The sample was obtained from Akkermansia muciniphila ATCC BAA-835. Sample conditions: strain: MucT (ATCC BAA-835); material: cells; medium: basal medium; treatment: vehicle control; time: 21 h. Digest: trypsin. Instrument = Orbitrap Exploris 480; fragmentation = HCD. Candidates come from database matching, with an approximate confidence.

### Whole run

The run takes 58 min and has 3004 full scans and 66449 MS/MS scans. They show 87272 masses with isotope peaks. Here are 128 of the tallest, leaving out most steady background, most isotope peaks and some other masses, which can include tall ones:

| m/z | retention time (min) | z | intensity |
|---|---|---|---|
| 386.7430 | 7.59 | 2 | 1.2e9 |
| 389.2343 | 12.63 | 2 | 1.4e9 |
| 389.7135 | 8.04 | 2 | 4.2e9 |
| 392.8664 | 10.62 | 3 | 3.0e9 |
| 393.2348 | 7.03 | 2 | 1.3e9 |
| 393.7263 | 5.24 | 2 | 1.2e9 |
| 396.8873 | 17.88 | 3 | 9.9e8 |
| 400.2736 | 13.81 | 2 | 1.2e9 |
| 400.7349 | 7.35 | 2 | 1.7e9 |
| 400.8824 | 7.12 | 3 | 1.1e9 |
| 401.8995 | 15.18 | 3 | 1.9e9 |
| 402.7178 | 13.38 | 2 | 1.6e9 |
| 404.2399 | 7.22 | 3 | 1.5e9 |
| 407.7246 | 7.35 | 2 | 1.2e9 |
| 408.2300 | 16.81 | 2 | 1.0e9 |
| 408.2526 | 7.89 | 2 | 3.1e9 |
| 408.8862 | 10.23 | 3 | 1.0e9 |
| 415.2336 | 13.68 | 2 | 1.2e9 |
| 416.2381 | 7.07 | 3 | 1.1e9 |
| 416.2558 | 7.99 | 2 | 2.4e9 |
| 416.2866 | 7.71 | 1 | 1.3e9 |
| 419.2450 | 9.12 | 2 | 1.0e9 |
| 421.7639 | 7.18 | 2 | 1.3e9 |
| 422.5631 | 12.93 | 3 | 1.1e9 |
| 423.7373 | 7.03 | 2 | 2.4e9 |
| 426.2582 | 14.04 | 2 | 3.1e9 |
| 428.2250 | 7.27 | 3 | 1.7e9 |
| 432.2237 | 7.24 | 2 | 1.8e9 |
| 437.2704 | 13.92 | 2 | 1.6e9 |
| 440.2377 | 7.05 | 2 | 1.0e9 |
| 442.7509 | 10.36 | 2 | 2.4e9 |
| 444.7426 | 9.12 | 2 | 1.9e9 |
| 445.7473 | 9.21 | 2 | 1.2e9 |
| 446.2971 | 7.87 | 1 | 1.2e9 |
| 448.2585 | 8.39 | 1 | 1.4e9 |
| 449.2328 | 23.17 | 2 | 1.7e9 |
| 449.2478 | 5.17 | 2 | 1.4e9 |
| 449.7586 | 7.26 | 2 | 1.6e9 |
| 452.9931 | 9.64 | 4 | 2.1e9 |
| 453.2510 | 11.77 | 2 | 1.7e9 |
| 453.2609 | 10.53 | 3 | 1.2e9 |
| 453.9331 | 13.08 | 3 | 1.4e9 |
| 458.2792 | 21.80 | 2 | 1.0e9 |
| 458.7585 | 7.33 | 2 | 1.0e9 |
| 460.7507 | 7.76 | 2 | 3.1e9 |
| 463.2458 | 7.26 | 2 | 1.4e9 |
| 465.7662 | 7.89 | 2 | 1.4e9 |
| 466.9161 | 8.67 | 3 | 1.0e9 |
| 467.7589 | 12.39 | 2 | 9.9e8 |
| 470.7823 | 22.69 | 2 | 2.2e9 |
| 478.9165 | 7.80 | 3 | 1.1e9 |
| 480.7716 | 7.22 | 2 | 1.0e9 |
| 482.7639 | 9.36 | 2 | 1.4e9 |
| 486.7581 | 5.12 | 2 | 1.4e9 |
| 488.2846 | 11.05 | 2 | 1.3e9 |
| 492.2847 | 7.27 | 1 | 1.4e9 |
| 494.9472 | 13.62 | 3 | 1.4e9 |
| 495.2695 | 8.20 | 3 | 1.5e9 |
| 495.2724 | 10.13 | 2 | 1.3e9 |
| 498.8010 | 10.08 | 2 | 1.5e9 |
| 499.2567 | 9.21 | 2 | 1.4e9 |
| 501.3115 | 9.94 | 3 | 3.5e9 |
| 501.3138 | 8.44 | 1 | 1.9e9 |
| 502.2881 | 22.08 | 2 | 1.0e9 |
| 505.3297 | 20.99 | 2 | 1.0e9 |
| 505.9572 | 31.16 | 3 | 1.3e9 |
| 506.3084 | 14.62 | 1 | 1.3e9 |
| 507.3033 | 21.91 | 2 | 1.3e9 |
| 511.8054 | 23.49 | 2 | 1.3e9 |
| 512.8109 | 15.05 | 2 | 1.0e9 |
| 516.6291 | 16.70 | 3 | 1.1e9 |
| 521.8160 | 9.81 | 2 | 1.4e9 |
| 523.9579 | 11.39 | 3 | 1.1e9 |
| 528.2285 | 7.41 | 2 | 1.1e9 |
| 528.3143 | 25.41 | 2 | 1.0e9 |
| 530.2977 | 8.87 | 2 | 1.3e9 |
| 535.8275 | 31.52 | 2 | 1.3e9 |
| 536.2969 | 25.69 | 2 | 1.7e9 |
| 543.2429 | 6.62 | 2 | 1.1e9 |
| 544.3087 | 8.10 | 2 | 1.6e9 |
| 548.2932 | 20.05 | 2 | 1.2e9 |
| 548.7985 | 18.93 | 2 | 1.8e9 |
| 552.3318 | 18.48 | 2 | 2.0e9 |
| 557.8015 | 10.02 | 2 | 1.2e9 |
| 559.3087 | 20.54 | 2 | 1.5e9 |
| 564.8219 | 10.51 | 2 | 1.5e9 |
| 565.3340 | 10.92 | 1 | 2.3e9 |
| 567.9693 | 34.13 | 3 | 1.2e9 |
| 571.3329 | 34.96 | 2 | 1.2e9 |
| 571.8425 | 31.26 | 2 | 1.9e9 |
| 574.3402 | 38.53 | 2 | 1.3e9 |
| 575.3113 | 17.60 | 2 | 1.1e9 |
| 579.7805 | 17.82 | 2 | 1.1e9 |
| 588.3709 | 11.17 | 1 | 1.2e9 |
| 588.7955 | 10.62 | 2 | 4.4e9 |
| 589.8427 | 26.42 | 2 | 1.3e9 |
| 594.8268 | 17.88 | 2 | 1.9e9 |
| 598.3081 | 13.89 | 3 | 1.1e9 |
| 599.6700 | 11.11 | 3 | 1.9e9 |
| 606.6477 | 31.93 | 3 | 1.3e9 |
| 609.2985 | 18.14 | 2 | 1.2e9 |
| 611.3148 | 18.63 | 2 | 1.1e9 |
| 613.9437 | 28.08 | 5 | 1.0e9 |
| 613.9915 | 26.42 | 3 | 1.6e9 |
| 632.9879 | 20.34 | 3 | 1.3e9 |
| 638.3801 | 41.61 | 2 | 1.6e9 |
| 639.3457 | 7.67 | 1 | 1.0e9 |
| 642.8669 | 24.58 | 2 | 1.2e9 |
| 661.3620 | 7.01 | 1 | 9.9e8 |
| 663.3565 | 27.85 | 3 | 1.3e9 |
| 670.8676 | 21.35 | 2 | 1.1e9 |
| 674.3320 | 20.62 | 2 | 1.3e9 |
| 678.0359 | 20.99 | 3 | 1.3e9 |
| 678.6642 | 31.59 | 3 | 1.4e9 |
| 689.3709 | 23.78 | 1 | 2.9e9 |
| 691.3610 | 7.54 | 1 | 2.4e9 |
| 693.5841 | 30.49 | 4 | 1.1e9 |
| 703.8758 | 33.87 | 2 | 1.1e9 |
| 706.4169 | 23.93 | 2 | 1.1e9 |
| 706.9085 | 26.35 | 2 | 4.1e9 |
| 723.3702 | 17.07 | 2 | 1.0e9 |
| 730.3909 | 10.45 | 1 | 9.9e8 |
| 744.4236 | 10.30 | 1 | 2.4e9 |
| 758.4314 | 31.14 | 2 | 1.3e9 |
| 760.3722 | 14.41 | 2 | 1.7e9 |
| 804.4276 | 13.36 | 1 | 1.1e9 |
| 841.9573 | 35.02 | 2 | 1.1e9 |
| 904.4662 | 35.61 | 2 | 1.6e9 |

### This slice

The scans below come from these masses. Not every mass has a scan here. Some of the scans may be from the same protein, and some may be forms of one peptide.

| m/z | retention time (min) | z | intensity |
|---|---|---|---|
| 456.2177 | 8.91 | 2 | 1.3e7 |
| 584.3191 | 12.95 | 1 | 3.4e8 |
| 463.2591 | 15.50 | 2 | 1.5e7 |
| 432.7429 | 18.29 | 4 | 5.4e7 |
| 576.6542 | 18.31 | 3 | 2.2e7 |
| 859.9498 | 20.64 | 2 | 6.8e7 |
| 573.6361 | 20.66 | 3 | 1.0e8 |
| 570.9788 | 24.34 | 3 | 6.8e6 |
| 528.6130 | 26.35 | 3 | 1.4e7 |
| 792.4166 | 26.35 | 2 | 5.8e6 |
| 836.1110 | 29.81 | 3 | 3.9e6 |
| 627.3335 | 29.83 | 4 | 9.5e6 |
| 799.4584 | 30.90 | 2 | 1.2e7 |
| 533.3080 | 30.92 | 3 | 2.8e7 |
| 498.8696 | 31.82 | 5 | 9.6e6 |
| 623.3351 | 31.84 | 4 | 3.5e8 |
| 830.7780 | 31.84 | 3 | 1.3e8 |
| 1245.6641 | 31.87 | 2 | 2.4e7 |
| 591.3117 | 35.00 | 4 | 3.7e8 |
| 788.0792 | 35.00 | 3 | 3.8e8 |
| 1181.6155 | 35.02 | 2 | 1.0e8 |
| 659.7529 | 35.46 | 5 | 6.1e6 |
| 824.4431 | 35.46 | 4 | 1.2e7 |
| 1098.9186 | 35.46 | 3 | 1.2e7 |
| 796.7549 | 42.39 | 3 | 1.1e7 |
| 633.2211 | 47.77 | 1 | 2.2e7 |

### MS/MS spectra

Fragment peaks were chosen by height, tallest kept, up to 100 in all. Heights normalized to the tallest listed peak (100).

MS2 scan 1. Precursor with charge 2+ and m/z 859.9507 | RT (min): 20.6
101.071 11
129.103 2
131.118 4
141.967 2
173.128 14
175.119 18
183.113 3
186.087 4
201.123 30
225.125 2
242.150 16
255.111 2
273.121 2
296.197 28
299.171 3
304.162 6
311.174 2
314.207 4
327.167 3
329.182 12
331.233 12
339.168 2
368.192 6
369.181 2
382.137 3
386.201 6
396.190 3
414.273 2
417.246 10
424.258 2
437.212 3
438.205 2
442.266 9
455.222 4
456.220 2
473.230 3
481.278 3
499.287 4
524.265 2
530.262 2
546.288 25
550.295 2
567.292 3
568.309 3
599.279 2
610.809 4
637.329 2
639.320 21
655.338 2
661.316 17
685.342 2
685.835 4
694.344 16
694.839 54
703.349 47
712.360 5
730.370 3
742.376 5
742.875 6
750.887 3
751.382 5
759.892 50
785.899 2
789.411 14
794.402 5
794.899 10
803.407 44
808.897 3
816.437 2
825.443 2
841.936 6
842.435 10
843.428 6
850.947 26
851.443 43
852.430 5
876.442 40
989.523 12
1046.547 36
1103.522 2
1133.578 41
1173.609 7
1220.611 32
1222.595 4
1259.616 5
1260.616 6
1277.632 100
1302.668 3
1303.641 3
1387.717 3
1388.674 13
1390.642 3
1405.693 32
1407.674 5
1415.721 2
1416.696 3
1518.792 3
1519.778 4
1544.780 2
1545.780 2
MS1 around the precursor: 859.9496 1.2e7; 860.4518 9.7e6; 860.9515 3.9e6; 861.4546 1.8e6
Fragment annotation: {"1277.632": "y12", "694.839": "y13-NH3 2+", "759.892": "y14 2+", "703.349": "y13 2+", "803.407": "y15 2+", "851.443": "precursor-NH3 2+", "1133.578": "y10", "876.442": "y7", "1046.547": "y9", "1405.693": "y13", "1220.611": "y11", "201.123": "b2", "296.197": "b3-H2O", "850.947": "precursor-H2O 2+", "546.288": "y4", "639.320": "y12 2+", "175.119": "y1", "661.316": "y5", "242.150": "int IQ", "694.344": "y13-H2O 2+", "173.128": "a2", "789.411": "y6", "1388.674": "y13-NH3", "329.182": "int SIQ", "989.523": "y8", "101.071": "imm(Q)", "417.246": "y3", "794.899": "y15-NH3 2+", "442.266": "b4", "1173.609": "b12", "304.162": "y2", "386.201": "int SIQG", "1260.616": "y12-NH3", "794.402": "y15-H2O 2+", "751.382": "y14-NH3 2+", "1259.616": "y12-H2O", "712.360": "b8-H2O", "610.809": "y11 2+", "314.207": "b3", "186.087": "int QG", "499.287": "b5", "299.171": "int IQG", "568.309": "b6-H2O", "730.370": "b8", "567.292": "y10 2+", "183.113": "b2-H2O", "750.887": "y14-H2O 2+", "481.278": "b5-H2O", "273.121": "int QGS", "1545.780": "b15 13C", "414.273": "a4", "655.338": "b7-H2O", "1544.780": "b15", "255.111": "int QGS-H2O", "424.258": "b4-H2O", "825.443": "b9-H2O"}
Putative IDs: {"ISIQGSSGLSKDEIER": 0.99}
Source protein: Chaperone protein DnaK (dnaK, B2UKV6)

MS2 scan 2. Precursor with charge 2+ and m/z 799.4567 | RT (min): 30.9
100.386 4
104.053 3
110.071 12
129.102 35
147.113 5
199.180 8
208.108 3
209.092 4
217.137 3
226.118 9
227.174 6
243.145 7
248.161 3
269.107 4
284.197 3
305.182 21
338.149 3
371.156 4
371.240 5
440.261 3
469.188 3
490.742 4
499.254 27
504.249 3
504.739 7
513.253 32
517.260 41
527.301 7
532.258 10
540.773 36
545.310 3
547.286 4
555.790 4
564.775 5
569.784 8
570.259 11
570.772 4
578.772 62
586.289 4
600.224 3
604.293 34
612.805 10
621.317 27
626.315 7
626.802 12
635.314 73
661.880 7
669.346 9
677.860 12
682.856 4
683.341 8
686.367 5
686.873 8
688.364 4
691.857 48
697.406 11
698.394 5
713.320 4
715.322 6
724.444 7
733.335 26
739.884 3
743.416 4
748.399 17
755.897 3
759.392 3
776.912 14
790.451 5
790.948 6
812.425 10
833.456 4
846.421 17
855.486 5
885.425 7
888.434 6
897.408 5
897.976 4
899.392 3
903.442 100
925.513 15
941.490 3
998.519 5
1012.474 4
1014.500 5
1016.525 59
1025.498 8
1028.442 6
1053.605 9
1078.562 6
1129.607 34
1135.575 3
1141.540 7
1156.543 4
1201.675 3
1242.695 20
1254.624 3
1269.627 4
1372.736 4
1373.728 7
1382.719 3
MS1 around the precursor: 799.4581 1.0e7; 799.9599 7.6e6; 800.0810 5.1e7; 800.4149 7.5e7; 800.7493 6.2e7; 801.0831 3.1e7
Fragment annotation: {"925.513": "y9", "677.860": "y13-NH3 2+", "697.406": "y7", "812.425": "y8", "1053.605": "y10", "199.180": "a2", "686.873": "y13 2+ 13C", "527.301": "y5", "790.948": "precursor-NH3 2+", "227.174": "b2", "686.367": "y13 2+", "790.451": "precursor-H2O 2+", "440.261": "y4", "545.310": "b5", "284.197": "b3"}
Putative IDs: {"LLGNFKLDGISPAPR": 0.90}
Source protein: Chaperone protein DnaK (dnaK, B2UKV6)
Apparently also in the isolation window: KNKWMAEHMLLLGIESPDGTK [z=3] - y1 147.113, b2 243.145, y2 248.161, y3 305.182, b3 371.240, y5 517.260, y6 604.293, b5 688.364, y7 733.335, b6 759.392, y8 846.421, y9 903.442, y10 1016.525, b8 1025.498, y11 1129.607, b9 1156.543, y12 1242.695, b10 1269.627, y13 1373.728

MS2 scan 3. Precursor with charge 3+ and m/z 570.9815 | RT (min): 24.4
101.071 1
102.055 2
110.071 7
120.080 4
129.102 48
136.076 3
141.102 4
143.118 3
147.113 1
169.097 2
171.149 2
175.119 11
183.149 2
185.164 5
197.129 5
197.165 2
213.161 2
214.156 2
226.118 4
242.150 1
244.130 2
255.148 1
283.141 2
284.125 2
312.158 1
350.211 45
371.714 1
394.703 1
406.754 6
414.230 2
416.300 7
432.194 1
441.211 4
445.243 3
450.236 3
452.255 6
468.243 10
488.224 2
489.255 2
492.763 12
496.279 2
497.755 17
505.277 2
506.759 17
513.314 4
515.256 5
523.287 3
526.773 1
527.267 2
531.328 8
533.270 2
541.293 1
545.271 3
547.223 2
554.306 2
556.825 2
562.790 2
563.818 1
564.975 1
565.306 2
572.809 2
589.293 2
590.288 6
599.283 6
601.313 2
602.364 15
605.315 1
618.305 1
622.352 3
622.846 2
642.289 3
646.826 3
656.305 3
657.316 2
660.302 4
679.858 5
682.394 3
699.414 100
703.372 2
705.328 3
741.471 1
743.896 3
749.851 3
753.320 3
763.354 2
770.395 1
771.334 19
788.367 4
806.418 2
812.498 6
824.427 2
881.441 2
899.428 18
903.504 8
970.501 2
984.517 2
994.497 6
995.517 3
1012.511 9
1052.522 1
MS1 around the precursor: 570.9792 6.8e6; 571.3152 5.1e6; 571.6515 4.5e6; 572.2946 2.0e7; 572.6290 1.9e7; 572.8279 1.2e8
Fragment annotation: {"699.414": "y6", "350.211": "y6 2+", "771.334": "b7", "899.428": "b8", "506.759": "b9 2+", "497.755": "b9-H2O 2+", "602.364": "y5", "175.119": "y1", "468.243": "b4", "1012.511": "b9", "531.328": "y4", "416.300": "y3", "406.754": "y7 2+", "599.283": "b5", "994.497": "b9-H2O", "812.498": "y7", "679.858": "y12 2+", "197.129": "a2", "141.102": "int PA-CO", "441.211": "b8-H2O 2+", "513.314": "y4-H2O", "682.394": "y6-NH3", "622.352": "y11 2+", "450.236": "b4-H2O", "656.305": "b6", "743.896": "y13 2+", "753.320": "b7-H2O", "169.097": "int PA", "565.306": "precursor-NH3 3+", "244.130": "int KD", "556.825": "y10 2+", "284.125": "int PAD", "984.517": "a9", "564.975": "precursor-H2O 3+", "101.071": "imm(Q)", "432.194": "int KDMG"}
Putative IDs: {"(pyro)-QLKDMGDKLPADLKR": 0.50, "(pyro)-QLKDMGDKIPADLKR": 0.50}
Source protein: Chaperone protein DnaK (dnaK, B2UKV6)

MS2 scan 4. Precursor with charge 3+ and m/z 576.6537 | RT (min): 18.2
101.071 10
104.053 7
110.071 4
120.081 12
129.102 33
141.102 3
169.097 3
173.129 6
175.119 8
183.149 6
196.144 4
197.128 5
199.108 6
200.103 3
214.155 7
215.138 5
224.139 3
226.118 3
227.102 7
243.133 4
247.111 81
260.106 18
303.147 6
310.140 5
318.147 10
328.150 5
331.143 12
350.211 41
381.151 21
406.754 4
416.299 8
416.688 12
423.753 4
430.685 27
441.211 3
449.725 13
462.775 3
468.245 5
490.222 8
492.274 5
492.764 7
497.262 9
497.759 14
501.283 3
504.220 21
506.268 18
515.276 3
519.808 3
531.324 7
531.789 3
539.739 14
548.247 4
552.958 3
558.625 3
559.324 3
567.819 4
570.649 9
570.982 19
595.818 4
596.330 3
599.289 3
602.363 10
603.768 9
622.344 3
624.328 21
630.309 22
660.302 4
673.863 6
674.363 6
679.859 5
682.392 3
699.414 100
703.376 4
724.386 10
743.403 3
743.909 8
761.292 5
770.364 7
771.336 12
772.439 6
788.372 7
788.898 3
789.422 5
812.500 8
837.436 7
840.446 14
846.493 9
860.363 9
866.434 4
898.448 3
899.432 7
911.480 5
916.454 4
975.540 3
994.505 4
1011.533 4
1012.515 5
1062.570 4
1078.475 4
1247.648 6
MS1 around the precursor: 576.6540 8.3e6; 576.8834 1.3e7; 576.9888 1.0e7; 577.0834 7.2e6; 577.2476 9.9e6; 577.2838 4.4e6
Fragment annotation: {"699.414": "y6", "350.211": "y6 2+", "570.982": "precursor-NH3 3+", "506.268": "b9-H2O 2+", "449.725": "b8-H2O 2+", "771.336": "b7-NH3", "602.363": "y5", "101.071": "a1", "570.649": "precursor-H2O 3+", "416.299": "y3", "743.909": "y13 2+", "175.119": "y1", "812.500": "y7", "770.364": "b7-H2O", "531.324": "y4", "214.155": "a2", "788.372": "b7", "899.432": "b8-NH3", "104.053": "imm(M)", "679.859": "y12 2+", "468.245": "b4-NH3", "1012.515": "b9-NH3", "406.754": "y7 2+", "1011.533": "b9-H2O", "916.454": "b8", "599.289": "b5-NH3", "519.808": "y9-NH3 2+", "224.139": "b2-H2O", "622.344": "y11 2+", "515.276": "b9 2+", "682.392": "y6-NH3", "898.448": "b8-H2O"}
Putative IDs: {"QLKDMGDKLPADLKR": 0.50, "QLKDMGDKIPADLKR": 0.50}
Source protein: Chaperone protein DnaK (dnaK, B2UKV6)
Apparently also in the isolation window: HEQHGGDVFAQPETVGGASEGPFNKRK [z=5] - y7 846.493, b8 860.363, y8 975.540, y9 1062.570, b10 1078.475, y12 1247.648

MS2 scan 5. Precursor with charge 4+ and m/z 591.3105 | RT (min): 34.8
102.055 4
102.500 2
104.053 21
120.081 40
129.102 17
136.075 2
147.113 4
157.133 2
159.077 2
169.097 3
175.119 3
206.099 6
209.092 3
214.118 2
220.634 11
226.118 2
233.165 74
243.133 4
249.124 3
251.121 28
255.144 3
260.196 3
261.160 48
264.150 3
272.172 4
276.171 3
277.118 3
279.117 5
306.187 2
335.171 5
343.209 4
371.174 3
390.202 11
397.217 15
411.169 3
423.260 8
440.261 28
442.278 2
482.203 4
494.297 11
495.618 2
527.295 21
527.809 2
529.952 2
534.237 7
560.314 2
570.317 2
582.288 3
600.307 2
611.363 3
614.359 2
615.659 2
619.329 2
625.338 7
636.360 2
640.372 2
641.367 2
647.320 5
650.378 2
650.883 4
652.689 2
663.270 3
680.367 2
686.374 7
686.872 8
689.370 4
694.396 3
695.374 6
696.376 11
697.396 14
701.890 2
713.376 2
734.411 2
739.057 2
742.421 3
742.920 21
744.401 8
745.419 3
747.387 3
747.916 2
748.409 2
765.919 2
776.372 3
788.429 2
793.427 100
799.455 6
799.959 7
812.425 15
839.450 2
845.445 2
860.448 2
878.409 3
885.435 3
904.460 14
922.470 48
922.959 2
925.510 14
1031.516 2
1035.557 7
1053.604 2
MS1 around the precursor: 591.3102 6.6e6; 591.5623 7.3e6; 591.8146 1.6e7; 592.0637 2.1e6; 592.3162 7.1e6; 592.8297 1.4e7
Relative to scan 2, the neutral mass is about 764.31 Da heavier. Recurring here: that scan's y4, y5, y7, y8, y9, y10 and y13 2+.
Fragment annotation: {"120.081": "imm(F)", "440.261": "y4", "251.121": "a2", "104.053": "imm(M)", "742.920": "y14 2+", "527.295": "y5", "812.425": "y8", "925.510": "y9", "697.396": "y7", "220.634": "y4 2+", "686.872": "y13 2+ 13C", "744.401": "y20 3+", "686.374": "y13 2+", "799.959": "y15 2+ 13C", "695.374": "y19 3+", "799.455": "y15 2+", "279.117": "b2", "272.172": "y2", "343.209": "y3", "102.055": "imm(E)", "264.150": "y5 2+", "175.119": "y1", "255.144": "y2-NH3", "878.409": "b7", "1053.604": "y10", "640.372": "y6", "495.618": "y14 3+", "680.367": "y7-NH3"}
Putative IDs: {"MFEDNKLLGNFKLDGISPAPR": 0.99}
Source protein: Chaperone protein DnaK (dnaK, B2UKV6)

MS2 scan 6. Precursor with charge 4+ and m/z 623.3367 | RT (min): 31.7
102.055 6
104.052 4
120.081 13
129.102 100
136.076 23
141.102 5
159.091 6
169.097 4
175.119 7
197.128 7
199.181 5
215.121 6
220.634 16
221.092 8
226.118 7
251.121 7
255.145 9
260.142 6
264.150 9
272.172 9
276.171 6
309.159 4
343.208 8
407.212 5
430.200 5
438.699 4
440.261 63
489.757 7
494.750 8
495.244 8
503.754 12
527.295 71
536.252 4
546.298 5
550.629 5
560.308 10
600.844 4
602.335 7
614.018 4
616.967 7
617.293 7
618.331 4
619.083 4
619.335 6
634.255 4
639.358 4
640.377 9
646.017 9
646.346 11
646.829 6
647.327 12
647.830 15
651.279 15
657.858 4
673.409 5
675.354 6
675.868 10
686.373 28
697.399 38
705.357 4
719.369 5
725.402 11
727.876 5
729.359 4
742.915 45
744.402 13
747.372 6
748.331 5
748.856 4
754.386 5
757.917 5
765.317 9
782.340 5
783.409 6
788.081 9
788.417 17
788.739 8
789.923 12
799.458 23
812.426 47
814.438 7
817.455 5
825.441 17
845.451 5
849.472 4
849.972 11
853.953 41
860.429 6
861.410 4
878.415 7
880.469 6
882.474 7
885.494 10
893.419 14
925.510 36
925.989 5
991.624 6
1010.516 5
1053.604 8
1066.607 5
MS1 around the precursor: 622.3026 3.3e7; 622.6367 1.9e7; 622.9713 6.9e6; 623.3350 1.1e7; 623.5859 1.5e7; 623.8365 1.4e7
Against scan 5, this peptide measures about 128.10 Da heavier. Shared peaks include scan 5's y7, y8, y9, y10, y13 2+, y14 2+, y15 2+ and y20 3+. Moved by the same mass: that scan's b2 to 407.212 (b3 here).
Fragment annotation: {"527.295": "y5", "440.261": "y4", "812.426": "y8", "742.915": "y14 2+", "697.399": "y7", "925.510": "y9", "686.373": "y13 2+", "799.458": "y15 2+", "788.417": "y21 3+ 13C", "220.634": "y4 2+", "651.279": "b5", "893.419": "b7", "120.081": "imm(F)", "744.402": "y20 3+", "503.754": "b8 2+", "788.081": "y21 3+", "264.150": "y5 2+", "255.145": "y2-NH3", "640.377": "y6", "272.172": "y2", "765.317": "b6", "343.208": "y3", "1053.604": "y10", "494.750": "b8-H2O 2+", "495.244": "b8-NH3 2+", "175.119": "y1", "276.171": "int FK", "260.142": "b2", "102.055": "imm(E)", "619.335": "precursor-NH3 4+ 13C", "783.409": "b13 2+", "407.212": "b3", "719.369": "b12 2+", "141.102": "int PA-CO", "614.018": "y17 3+", "657.858": "y12 2+", "536.252": "b4", "438.699": "b7-NH3 2+", "600.844": "y11 2+", "634.255": "b5-NH3", "619.083": "precursor-NH3 4+", "104.052": "imm(M)", "169.097": "int PA"}
Putative IDs: {"KMFEDNKLLGNFKLDGISPAPR": 0.99}
Source protein: Chaperone protein DnaK (dnaK, B2UKV6)
Apparently also in the isolation window: YGAEVFHALKDVLHDR [z=3] - b2 221.092, y5 639.358, y6 754.386, y7 882.474, y9 1066.607

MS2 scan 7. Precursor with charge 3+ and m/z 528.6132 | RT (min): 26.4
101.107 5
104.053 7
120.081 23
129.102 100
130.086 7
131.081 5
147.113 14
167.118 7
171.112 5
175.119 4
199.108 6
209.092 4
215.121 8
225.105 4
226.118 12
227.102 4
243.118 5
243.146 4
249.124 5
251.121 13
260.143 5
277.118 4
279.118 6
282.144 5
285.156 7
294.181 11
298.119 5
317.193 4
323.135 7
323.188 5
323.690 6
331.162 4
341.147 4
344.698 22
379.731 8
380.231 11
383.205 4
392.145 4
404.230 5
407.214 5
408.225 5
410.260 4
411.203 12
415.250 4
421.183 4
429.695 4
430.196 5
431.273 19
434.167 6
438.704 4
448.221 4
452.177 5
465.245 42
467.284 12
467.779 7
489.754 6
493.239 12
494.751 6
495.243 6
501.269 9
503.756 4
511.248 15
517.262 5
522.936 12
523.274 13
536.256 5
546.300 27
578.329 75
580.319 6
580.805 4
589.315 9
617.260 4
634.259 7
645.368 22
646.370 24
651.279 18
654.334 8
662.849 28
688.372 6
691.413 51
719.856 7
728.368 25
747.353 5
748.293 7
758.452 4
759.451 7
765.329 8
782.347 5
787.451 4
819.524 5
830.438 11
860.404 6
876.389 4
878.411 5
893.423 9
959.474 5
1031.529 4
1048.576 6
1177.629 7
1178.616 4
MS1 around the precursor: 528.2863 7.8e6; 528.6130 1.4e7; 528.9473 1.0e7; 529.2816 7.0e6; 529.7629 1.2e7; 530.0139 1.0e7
Compared with scan 6, this peptide measures about 906.50 Da lighter. Recurring here: that scan's b2, b3, b4, b5, b6, b7 and b8 2+.
Fragment annotation: {"129.102": "y1-H2O", "578.329": "y5", "691.413": "y6", "465.245": "y4", "662.849": "y11 2+", "728.368": "y12 2+", "120.081": "imm(F)", "651.279": "b5", "147.113": "y1", "523.274": "precursor-NH3 3+ 13C", "251.121": "int MF-CO", "522.936": "precursor-NH3 3+", "467.284": "y8 2+", "294.181": "y2", "893.423": "b7", "589.315": "y10 2+", "654.334": "y11-NH3 2+", "765.329": "b6", "634.259": "b5-NH3", "748.293": "b6-NH3", "285.156": "int LGN", "104.053": "imm(M)", "130.086": "y1-NH3", "1177.629": "y10", "719.856": "y12-NH3 2+", "1048.576": "y9", "495.243": "b8-NH3 2+", "279.118": "int MF", "494.751": "b8-H2O 2+", "580.319": "y10-H2O 2+", "249.124": "int FE-CO", "171.112": "int LG", "407.214": "b3", "243.118": "b2-NH3", "101.107": "a1", "260.143": "b2", "408.225": "y3", "536.256": "b4", "410.260": "y7 2+", "448.221": "y4-NH3", "503.756": "b8 2+", "277.118": "int FE", "392.145": "int FED", "243.146": "int NK", "580.805": "y10-NH3 2+", "876.389": "b7-NH3", "438.704": "b7-NH3 2+"}
Putative IDs: {"KMFEDNKLLGNFK": 0.99}
Source protein: Chaperone protein DnaK (dnaK, B2UKV6)

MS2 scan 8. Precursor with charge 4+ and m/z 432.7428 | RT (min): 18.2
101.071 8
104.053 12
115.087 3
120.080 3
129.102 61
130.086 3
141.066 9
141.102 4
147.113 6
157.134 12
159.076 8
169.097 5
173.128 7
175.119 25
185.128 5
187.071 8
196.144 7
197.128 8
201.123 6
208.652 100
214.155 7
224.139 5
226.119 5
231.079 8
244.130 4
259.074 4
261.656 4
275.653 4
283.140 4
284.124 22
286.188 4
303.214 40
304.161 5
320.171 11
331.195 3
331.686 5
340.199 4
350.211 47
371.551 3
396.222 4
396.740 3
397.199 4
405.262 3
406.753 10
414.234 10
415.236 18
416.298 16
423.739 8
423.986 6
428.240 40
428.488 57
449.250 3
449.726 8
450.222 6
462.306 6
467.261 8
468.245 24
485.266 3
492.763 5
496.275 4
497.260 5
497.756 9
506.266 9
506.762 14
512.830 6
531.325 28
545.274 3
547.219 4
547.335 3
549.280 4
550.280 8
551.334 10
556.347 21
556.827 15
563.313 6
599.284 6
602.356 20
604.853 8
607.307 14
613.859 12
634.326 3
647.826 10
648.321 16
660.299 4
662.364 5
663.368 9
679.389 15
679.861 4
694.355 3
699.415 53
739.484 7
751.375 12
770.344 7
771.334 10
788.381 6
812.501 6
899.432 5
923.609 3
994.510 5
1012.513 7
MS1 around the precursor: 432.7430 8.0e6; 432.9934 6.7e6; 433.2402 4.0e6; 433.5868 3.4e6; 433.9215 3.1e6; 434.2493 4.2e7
Fragment annotation: {"208.652": "y3 2+", "428.488": "precursor-NH3 4+", "699.415": "y6", "350.211": "y6 2+", "428.240": "precursor-H2O 4+", "303.214": "y2", "531.325": "y4", "175.119": "y1", "468.245": "b4-NH3", "284.124": "int PAD", "602.356": "y5", "415.236": "y11 3+", "416.298": "y3", "648.321": "b12-NH3 2+", "556.827": "y10 2+", "506.762": "b9-NH3 2+", "104.053": "imm(M)", "647.826": "b12-H2O 2+", "406.753": "y7 2+", "414.234": "int GDKL", "771.334": "b7-NH3", "506.266": "b9-H2O 2+", "449.726": "b8-H2O 2+", "159.076": "int AD-CO", "101.071": "a1", "467.261": "b4-H2O", "187.071": "int AD", "1012.513": "b9-NH3", "770.344": "b7-H2O", "214.155": "a2", "450.222": "b8-NH3 2+", "812.501": "y7", "599.284": "b5-NH3", "899.432": "b8-NH3", "224.139": "b2-H2O", "169.097": "int PA", "141.102": "int PA-CO", "244.130": "int KD", "679.861": "y12 2+", "286.188": "y2-NH3", "496.275": "y13 3+", "371.551": "y10 3+", "485.266": "b4"}
Putative IDs: {"QLKDMGDKLPADLKR": 0.50, "QLKDMGDKIPADLKR": 0.50}
Source protein: Chaperone protein DnaK (dnaK, B2UKV6)

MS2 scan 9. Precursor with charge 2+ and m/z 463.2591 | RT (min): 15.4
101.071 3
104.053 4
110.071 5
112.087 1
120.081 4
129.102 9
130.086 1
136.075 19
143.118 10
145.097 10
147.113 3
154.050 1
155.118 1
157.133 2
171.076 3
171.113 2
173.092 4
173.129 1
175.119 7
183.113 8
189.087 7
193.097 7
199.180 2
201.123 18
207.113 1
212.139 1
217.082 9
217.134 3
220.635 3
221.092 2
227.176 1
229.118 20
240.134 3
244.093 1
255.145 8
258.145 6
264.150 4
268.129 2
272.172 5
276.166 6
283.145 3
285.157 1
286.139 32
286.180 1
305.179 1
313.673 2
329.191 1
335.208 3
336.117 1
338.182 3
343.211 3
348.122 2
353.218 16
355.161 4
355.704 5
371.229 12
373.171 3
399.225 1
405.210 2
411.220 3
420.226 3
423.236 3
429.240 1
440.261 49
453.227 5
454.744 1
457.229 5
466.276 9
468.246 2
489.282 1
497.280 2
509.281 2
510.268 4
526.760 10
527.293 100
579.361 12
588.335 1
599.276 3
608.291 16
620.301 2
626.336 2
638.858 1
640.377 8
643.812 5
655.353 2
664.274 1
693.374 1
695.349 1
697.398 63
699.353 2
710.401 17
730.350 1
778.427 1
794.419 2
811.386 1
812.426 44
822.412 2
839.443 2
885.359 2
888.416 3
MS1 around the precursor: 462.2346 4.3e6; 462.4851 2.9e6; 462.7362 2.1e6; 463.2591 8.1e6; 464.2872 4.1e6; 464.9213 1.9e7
Compared with scan 2, this peptide measures about 672.40 Da lighter. Shared peaks include that scan's y4, y5, y7 and y8.
Fragment annotation: {"527.293": "y5", "697.398": "y7", "440.261": "y4", "812.426": "y8", "286.139": "b3", "229.118": "b2", "201.123": "a2", "371.229": "a4", "143.118": "int GI-CO", "255.145": "y2-NH3", "640.377": "y6", "175.119": "y1", "258.145": "a3", "272.172": "y2", "264.150": "y5 2+", "510.268": "y5-NH3", "373.171": "int DGIS", "343.211": "y3", "423.236": "y4-NH3", "220.635": "y4 2+", "268.129": "b3-H2O", "794.419": "y8-H2O", "509.281": "y5-H2O", "468.246": "b5-H2O", "171.113": "int GI", "454.744": "precursor-NH3 2+", "399.225": "b4", "112.087": "imm(R-NH3)"}
Putative IDs: {"LDGISPAPR": 0.99}
Source protein: Chaperone protein DnaK (dnaK, B2UKV6)

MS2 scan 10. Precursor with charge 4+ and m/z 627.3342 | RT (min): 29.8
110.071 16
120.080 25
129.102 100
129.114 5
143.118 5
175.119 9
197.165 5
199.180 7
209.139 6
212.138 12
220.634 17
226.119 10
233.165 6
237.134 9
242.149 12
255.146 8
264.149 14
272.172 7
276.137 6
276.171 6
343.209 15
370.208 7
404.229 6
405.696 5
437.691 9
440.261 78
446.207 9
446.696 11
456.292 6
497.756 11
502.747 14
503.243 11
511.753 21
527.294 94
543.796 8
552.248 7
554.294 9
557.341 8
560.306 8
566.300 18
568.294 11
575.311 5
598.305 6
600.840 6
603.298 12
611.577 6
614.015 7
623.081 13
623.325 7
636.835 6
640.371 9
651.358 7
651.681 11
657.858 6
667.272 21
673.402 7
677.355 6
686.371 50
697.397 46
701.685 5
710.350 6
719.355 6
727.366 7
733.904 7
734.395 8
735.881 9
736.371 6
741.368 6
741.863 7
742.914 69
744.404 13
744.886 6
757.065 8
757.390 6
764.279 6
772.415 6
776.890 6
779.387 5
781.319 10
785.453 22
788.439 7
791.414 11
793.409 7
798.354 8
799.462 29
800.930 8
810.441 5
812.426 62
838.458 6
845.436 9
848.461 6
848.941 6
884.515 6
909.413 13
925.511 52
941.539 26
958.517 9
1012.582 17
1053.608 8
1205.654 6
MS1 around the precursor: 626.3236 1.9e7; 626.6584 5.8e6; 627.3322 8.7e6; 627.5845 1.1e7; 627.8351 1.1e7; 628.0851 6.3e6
Compared with scan 6, this peptide measures about 15.99 Da heavier. Shared peaks include scan 6's y10, y11 2+, y12 2+, y13 2+, y14 2+, y15 2+, y17 3+ and y20 3+. Shifted by that mass: scan 6's b2 to 276.137, b4 to 552.248, b5 to 667.272, b6 to 781.319, b7 to 909.413.
Fragment annotation: {"527.294": "y5", "440.261": "y4", "742.914": "y14 2+", "812.426": "y8", "925.511": "y9", "686.371": "y13 2+", "697.397": "y7", "799.462": "y15 2+", "120.080": "imm(F)", "667.272": "b5", "511.753": "b8 2+", "220.634": "y4 2+", "343.209": "y3", "502.747": "b8-H2O 2+", "264.149": "y5 2+", "909.413": "b7", "744.404": "y20 3+", "623.081": "precursor-NH3 4+", "212.138": "b2-CH4SO", "446.696": "b7-NH3 2+", "503.243": "b8-NH3 2+", "568.294": "b9 2+", "791.414": "b13 2+", "781.319": "b6", "640.371": "y6", "446.207": "b7-H2O 2+", "175.119": "y1", "734.395": "y14-NH3 2+", "255.146": "y2-NH3", "1053.608": "y10", "272.172": "y2", "552.248": "b4", "614.015": "y17 3+", "727.366": "b12 2+", "733.904": "y14-H2O 2+", "793.409": "y21 3+", "600.840": "y11 2+", "276.137": "b2", "276.171": "int FK", "657.858": "y12 2+", "129.114": "imm(R)"}
Putative IDs: {"KM(ox)FEDNKLLGNFKLDGISPAPR": 0.99}
Source protein: Chaperone protein DnaK (dnaK, B2UKV6)
Apparently also in the isolation window: AAVAGVDLTLPAR [z=2] - b3 242.149, b5 370.208, y4 456.292, y5 557.341, y7 785.453, y8 884.515, y9 941.539, y10 1012.582

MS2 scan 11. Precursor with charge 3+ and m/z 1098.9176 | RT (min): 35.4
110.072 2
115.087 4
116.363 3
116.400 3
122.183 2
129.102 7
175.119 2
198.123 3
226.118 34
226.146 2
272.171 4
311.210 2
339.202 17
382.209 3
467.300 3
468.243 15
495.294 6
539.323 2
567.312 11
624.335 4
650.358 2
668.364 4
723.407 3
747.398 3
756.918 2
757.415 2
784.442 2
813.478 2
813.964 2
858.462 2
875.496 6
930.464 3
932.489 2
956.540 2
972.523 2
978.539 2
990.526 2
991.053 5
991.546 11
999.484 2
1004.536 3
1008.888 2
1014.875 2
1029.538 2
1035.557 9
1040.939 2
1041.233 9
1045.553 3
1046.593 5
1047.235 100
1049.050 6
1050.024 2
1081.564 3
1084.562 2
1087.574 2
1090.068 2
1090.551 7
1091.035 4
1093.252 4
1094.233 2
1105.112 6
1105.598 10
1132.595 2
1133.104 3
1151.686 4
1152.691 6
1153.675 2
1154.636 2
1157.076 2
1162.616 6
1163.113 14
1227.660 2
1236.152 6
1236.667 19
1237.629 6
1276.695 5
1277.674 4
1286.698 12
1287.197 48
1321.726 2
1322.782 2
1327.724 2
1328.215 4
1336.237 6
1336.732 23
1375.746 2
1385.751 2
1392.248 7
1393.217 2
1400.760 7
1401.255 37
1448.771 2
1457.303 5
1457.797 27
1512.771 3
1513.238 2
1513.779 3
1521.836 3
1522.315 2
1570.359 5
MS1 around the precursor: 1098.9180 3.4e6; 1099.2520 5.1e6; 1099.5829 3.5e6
Fragment annotation: {"1163.113": "y22 2+ 13C", "991.546": "y19 2+ 13C", "129.102": "a2", "875.496": "y8", "1162.616": "y22 2+", "1236.152": "y23 2+", "1105.112": "y21 2+", "495.294": "b5", "991.053": "y19 2+", "1276.695": "y12", "1277.674": "y24-H2O 2+", "1093.252": "precursor-NH3 3+", "624.335": "b6", "747.398": "y7", "382.209": "b4", "723.407": "b7", "467.300": "a5", "1512.771": "y28-NH3 2+", "757.415": "y14 2+ 13C", "1448.771": "y27-NH3 2+", "990.526": "y9", "110.072": "imm(H)", "972.523": "y9-H2O", "756.918": "y14 2+", "1375.746": "y13", "858.462": "y8-NH3"}
Putative IDs: {"GVPQIEVTFDIDANGILHVSAKDKGTGKEQK": 0.90}
Source protein: Chaperone protein DnaK (dnaK, B2UKV6)

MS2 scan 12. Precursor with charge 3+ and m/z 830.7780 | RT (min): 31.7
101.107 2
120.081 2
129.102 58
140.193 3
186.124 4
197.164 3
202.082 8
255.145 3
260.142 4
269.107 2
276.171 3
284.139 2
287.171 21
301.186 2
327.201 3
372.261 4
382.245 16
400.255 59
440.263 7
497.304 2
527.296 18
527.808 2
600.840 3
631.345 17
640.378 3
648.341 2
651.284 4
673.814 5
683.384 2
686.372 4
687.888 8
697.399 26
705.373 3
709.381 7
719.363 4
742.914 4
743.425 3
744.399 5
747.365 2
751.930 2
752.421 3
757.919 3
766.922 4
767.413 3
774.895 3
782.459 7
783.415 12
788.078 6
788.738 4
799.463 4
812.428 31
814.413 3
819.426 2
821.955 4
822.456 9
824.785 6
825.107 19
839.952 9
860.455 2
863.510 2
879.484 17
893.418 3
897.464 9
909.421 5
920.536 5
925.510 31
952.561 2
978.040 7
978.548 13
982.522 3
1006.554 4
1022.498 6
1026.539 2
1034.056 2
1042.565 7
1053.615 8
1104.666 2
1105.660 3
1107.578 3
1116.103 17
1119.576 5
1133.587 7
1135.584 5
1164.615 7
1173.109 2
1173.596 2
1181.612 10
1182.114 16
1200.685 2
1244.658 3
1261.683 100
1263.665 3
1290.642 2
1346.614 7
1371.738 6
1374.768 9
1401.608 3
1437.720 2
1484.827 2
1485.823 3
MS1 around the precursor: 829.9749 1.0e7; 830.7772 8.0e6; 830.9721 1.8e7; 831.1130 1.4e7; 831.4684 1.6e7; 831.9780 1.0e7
Same neutral mass as scan 6, in a different charge state and at about the same time. Recurring here: scan 6's y9, y10, y11 2+, y13 2+, y14 2+, y15 2+, y20 3+ and y21 3+.
Fragment annotation: {"812.428": "y8", "925.510": "y9", "697.399": "y7", "825.107": "precursor-NH3 3+", "527.296": "y5", "1116.103": "y20 2+", "1182.114": "y21 2+ 13C", "783.415": "b13 2+", "1181.612": "y21 2+", "897.464": "b15 2+", "839.952": "b14 2+", "1053.615": "y10", "978.040": "y18 2+", "1042.565": "y19 2+", "440.263": "y4", "788.078": "y21 3+", "1371.738": "y13", "824.785": "precursor-H2O 3+", "920.536": "y17 2+", "1119.576": "b9", "744.399": "y20 3+", "651.284": "b5", "799.463": "y15 2+", "686.372": "y13 2+", "742.914": "y14 2+", "260.142": "b2", "719.363": "b12 2+", "640.378": "y6", "982.522": "b17 2+", "893.418": "b7", "255.145": "y2-NH3", "600.840": "y11 2+", "774.895": "b13-NH3 2+", "1107.578": "y20-NH3 2+", "1485.823": "y14 13C", "120.081": "imm(F)", "1484.827": "y14", "1437.720": "b12", "1290.642": "b11", "1173.109": "y21-NH3 2+", "863.510": "y16 2+", "1200.685": "y11", "101.107": "a1", "1034.056": "y19-NH3 2+"}
Putative IDs: {"KMFEDNKLLGNFKLDGISPAPR": 0.99}
Source protein: Chaperone protein DnaK (dnaK, B2UKV6)
Apparently also in the isolation window: TGKLPWVGIGWYRK [z=2] - b3 287.171, b4 400.255, b6 683.384, y5 709.381, b7 782.459, y7 879.484, b9 952.561, y8 978.548, y10 1261.683, y11 1374.768

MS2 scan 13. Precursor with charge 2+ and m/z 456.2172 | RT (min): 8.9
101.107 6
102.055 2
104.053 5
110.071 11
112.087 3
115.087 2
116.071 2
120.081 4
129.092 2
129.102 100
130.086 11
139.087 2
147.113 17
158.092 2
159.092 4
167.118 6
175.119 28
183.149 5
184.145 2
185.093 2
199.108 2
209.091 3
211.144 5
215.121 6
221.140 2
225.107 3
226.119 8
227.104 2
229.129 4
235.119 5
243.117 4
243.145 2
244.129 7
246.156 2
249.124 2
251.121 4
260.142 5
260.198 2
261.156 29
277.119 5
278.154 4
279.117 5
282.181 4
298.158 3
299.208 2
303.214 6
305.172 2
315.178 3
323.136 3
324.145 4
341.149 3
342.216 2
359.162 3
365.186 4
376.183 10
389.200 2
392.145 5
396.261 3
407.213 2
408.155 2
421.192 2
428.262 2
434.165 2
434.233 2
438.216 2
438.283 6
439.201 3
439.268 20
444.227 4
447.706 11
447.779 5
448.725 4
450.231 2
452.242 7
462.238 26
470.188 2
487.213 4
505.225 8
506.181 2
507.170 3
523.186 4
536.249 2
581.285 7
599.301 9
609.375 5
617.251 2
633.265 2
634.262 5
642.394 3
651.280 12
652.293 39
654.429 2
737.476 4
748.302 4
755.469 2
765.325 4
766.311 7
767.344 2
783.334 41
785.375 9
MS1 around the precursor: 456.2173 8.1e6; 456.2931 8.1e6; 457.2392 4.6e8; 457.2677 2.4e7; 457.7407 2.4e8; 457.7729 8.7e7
Against scan 7, this peptide measures about 672.40 Da lighter. The peaks in common include scan 7's b2, b3, b4, b5, b6 and y1. Moved by the same mass: scan 7's y9 to 376.183 (y3 here), y10 to 505.225 (y4 here).
Fragment annotation: {"129.102": "y1-H2O", "783.334": "y6", "652.293": "y5", "261.156": "y2", "147.113": "y1", "651.280": "b5", "130.086": "y1-NH3", "447.706": "precursor-NH3 2+", "376.183": "y3", "505.225": "y4", "244.129": "y2-NH3", "766.311": "y6-NH3", "101.107": "a1", "392.145": "int FED", "104.053": "imm(M)", "260.142": "b2", "523.186": "int MFED", "243.117": "b2-NH3", "765.325": "b6", "487.213": "y4-H2O", "748.302": "b6-NH3", "120.081": "imm(F)", "407.213": "b3", "408.155": "int MFE", "102.055": "imm(E)", "633.265": "b5-H2O", "536.249": "b4", "389.200": "b3-H2O", "243.145": "y2-H2O"}
Putative IDs: {"KMFEDNK": 0.99}
Source protein: Chaperone protein DnaK (dnaK, B2UKV6)

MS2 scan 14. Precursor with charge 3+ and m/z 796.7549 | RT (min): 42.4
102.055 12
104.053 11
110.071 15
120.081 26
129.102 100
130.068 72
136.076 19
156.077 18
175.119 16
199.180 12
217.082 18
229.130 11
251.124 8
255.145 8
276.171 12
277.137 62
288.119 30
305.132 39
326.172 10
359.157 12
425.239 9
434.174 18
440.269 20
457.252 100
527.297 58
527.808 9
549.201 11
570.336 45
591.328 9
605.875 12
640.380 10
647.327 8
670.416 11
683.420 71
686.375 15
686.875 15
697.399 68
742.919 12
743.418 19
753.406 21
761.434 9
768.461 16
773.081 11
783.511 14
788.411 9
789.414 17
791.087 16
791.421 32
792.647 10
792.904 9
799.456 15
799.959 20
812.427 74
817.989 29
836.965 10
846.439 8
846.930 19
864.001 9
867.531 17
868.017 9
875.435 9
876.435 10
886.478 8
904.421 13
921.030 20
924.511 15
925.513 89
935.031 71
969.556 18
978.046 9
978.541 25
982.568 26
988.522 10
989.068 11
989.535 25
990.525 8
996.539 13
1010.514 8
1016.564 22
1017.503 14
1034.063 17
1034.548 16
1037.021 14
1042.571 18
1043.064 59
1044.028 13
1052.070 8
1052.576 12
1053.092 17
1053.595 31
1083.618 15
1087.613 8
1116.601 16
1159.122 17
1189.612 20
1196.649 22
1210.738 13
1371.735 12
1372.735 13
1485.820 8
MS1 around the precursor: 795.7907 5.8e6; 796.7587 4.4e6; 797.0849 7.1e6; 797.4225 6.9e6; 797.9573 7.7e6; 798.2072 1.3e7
Relative to scan 5, this peptide measures about 26.03 Da heavier. Recurring here: scan 5's y6, y7, y8, y9, y10, y13 2+, y14 2+ and y15 2+. Shifted by that mass: scan 5's b7 to 904.421.
Fragment annotation: {"925.513": "y9", "812.427": "y8", "130.068": "a1", "697.399": "y7", "277.137": "a2", "527.297": "y5", "305.132": "b2", "791.421": "precursor-NH3 3+ 13C", "1053.595": "y10", "120.081": "imm(F)", "440.269": "y4", "799.959": "y15 2+ 13C", "743.418": "y14 2+ 13C", "1042.571": "y19 2+", "434.174": "b3", "1034.063": "y19-NH3 2+", "175.119": "y1", "791.087": "precursor-NH3 3+", "686.875": "y13 2+ 13C", "686.375": "y13 2+", "799.456": "y15 2+", "1017.503": "b8", "1372.735": "y13 13C", "904.421": "b7", "1371.735": "y13", "742.919": "y14 2+", "102.055": "imm(E)", "104.053": "imm(M)", "549.201": "b4", "876.435": "a7", "640.380": "y6", "978.046": "y18 2+", "255.145": "y2-NH3", "846.439": "b14 2+"}
Putative IDs: {"(+26)-MFEDNKLLGNFKLDGISPAPR": 0.85}
Source protein: Chaperone protein DnaK (dnaK, B2UKV6)

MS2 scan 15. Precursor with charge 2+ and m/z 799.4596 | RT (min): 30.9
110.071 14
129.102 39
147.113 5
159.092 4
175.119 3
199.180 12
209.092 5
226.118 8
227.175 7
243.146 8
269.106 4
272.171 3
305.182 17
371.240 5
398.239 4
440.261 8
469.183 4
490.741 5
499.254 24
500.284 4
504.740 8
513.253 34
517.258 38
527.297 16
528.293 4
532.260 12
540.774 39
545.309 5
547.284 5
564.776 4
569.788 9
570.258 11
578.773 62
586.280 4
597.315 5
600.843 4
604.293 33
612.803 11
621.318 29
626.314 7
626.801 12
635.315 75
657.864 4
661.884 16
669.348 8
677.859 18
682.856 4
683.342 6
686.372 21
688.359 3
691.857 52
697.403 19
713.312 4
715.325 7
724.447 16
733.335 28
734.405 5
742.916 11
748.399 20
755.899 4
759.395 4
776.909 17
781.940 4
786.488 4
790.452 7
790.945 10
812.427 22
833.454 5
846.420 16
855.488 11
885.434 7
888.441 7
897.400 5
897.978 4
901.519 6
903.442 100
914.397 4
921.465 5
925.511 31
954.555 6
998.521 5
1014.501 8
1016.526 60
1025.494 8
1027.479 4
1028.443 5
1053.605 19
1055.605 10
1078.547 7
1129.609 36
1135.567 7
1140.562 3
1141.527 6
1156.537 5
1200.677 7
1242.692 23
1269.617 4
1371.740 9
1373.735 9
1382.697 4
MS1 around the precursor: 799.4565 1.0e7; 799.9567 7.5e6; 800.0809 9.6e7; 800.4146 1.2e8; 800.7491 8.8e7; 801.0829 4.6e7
Same precursor as scan 2 and at about the same time. Recurring here: scan 2's b5, y4, y5, y7, y8, y9, y10 and y13 2+.
Fragment annotation: {"925.511": "y9", "812.427": "y8", "686.372": "y13 2+", "697.403": "y7", "1053.605": "y10", "677.859": "y13-NH3 2+", "527.297": "y5", "199.180": "a2", "742.916": "y14 2+", "790.945": "precursor-NH3 2+", "1371.740": "y13", "440.261": "y4", "227.175": "b2", "1200.677": "y11", "790.452": "precursor-H2O 2+", "901.519": "b8", "734.405": "y14-NH3 2+", "545.309": "b5", "786.488": "b7", "398.239": "b4", "657.864": "y12 2+", "600.843": "y11 2+", "272.171": "y2", "175.119": "y1"}
Putative IDs: {"LLGNFKLDGISPAPR": 0.99}
Source protein: Chaperone protein DnaK (dnaK, B2UKV6)
Apparently also in the isolation window: KNKWMAEHMLLLGIESPDGTK [z=3] - y1 147.113, b2 243.146, y3 305.182, b3 371.240, y6 604.293, b5 688.359, y7 733.335, b6 759.395, y8 846.420, b7 888.441, y9 903.442, y10 1016.526, b8 1025.494, y11 1129.609, b9 1156.537, y12 1242.692, b10 1269.617, y13 1373.735

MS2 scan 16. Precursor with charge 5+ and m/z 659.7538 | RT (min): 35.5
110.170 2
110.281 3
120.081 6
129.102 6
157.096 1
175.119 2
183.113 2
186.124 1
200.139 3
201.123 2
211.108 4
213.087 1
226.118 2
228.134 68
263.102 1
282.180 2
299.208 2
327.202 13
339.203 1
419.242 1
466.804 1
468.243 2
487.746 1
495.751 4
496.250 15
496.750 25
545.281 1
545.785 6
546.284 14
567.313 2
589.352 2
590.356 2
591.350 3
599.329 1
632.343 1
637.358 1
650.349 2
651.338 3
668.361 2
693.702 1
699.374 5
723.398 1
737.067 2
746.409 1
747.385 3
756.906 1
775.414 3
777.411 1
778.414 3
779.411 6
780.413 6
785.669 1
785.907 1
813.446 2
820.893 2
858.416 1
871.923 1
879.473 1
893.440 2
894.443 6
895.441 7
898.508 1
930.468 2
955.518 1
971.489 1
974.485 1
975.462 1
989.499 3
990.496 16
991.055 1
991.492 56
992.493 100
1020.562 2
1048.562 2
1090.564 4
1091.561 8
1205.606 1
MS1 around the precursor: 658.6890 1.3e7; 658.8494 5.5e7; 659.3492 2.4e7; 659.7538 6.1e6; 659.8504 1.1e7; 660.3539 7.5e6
The same neutral mass as scan 11, in a different charge state and at about the same time. Shared peaks include that scan's b7, y7, y14 2+ and y19 2+.
Fragment annotation: {"120.081": "imm(F)", "129.102": "a2", "699.374": "y20 3+", "775.414": "y22 3+", "747.385": "y7", "1048.562": "y20 2+", "813.446": "y15 2+", "737.067": "y21 3+", "723.398": "b7", "955.518": "y18 2+", "991.055": "y19 2+", "637.358": "y18 3+", "898.508": "y17 2+", "157.096": "b2", "599.329": "y17 3+", "756.906": "y14 2+"}
Putative IDs: {"GVPQIEVTFDIDANGILHVSAKDKGTGKEQK": 0.90}
Source protein: Chaperone protein DnaK (dnaK, B2UKV6)

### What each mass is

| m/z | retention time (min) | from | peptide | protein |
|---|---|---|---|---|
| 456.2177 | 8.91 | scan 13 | KMFEDNK | dnaK |
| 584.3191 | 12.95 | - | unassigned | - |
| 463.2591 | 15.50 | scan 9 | LDGISPAPR | dnaK |
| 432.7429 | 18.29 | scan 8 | QLKDMGDKLPADLKR (I or L uncertain) | dnaK |
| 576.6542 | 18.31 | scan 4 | QLKDMGDKLPADLKR (I or L uncertain) | dnaK |
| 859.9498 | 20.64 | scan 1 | ISIQGSSGLSKDEIER | dnaK |
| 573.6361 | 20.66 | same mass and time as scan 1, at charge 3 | ISIQGSSGLSKDEIER | dnaK |
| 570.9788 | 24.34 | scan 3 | (pyro)-QLKDMGDKLPADLKR (I or L uncertain) | dnaK |
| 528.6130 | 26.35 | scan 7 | KMFEDNKLLGNFK | dnaK |
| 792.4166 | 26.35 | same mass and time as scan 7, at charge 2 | KMFEDNKLLGNFK | dnaK |
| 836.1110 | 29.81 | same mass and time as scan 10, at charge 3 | KM(ox)FEDNKLLGNFKLDGISPAPR | dnaK |
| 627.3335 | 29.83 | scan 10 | KM(ox)FEDNKLLGNFKLDGISPAPR | dnaK |
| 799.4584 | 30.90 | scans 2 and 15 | LLGNFKLDGISPAPR | dnaK |
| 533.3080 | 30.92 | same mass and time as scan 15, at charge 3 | LLGNFKLDGISPAPR | dnaK |
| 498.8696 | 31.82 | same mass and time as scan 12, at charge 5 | KMFEDNKLLGNFKLDGISPAPR | dnaK |
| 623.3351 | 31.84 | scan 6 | KMFEDNKLLGNFKLDGISPAPR | dnaK |
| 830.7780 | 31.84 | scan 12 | KMFEDNKLLGNFKLDGISPAPR | dnaK |
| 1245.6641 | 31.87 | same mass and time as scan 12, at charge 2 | KMFEDNKLLGNFKLDGISPAPR | dnaK |
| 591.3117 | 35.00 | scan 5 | MFEDNKLLGNFKLDGISPAPR | dnaK |
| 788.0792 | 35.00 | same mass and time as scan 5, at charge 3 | MFEDNKLLGNFKLDGISPAPR | dnaK |
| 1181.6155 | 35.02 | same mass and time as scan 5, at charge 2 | MFEDNKLLGNFKLDGISPAPR | dnaK |
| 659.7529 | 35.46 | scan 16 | GVPQIEVTFDIDANGILHVSAKDKGTGKEQK | dnaK |
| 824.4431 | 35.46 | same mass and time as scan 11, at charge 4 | GVPQIEVTFDIDANGILHVSAKDKGTGKEQK | dnaK |
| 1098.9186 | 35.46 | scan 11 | GVPQIEVTFDIDANGILHVSAKDKGTGKEQK | dnaK |
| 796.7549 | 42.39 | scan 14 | (+26)-MFEDNKLLGNFKLDGISPAPR | dnaK |
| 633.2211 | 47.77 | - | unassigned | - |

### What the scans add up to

- Scans 1, 2, 3, 4, 5, 6, 7, 8, 9, 10, 11, 12, 13, 14, 15 and 16: 9 peptides of Chaperone protein DnaK (dnaK, B2UKV6). These scans cover residues 443-511 and 546-560 of its 642 residues.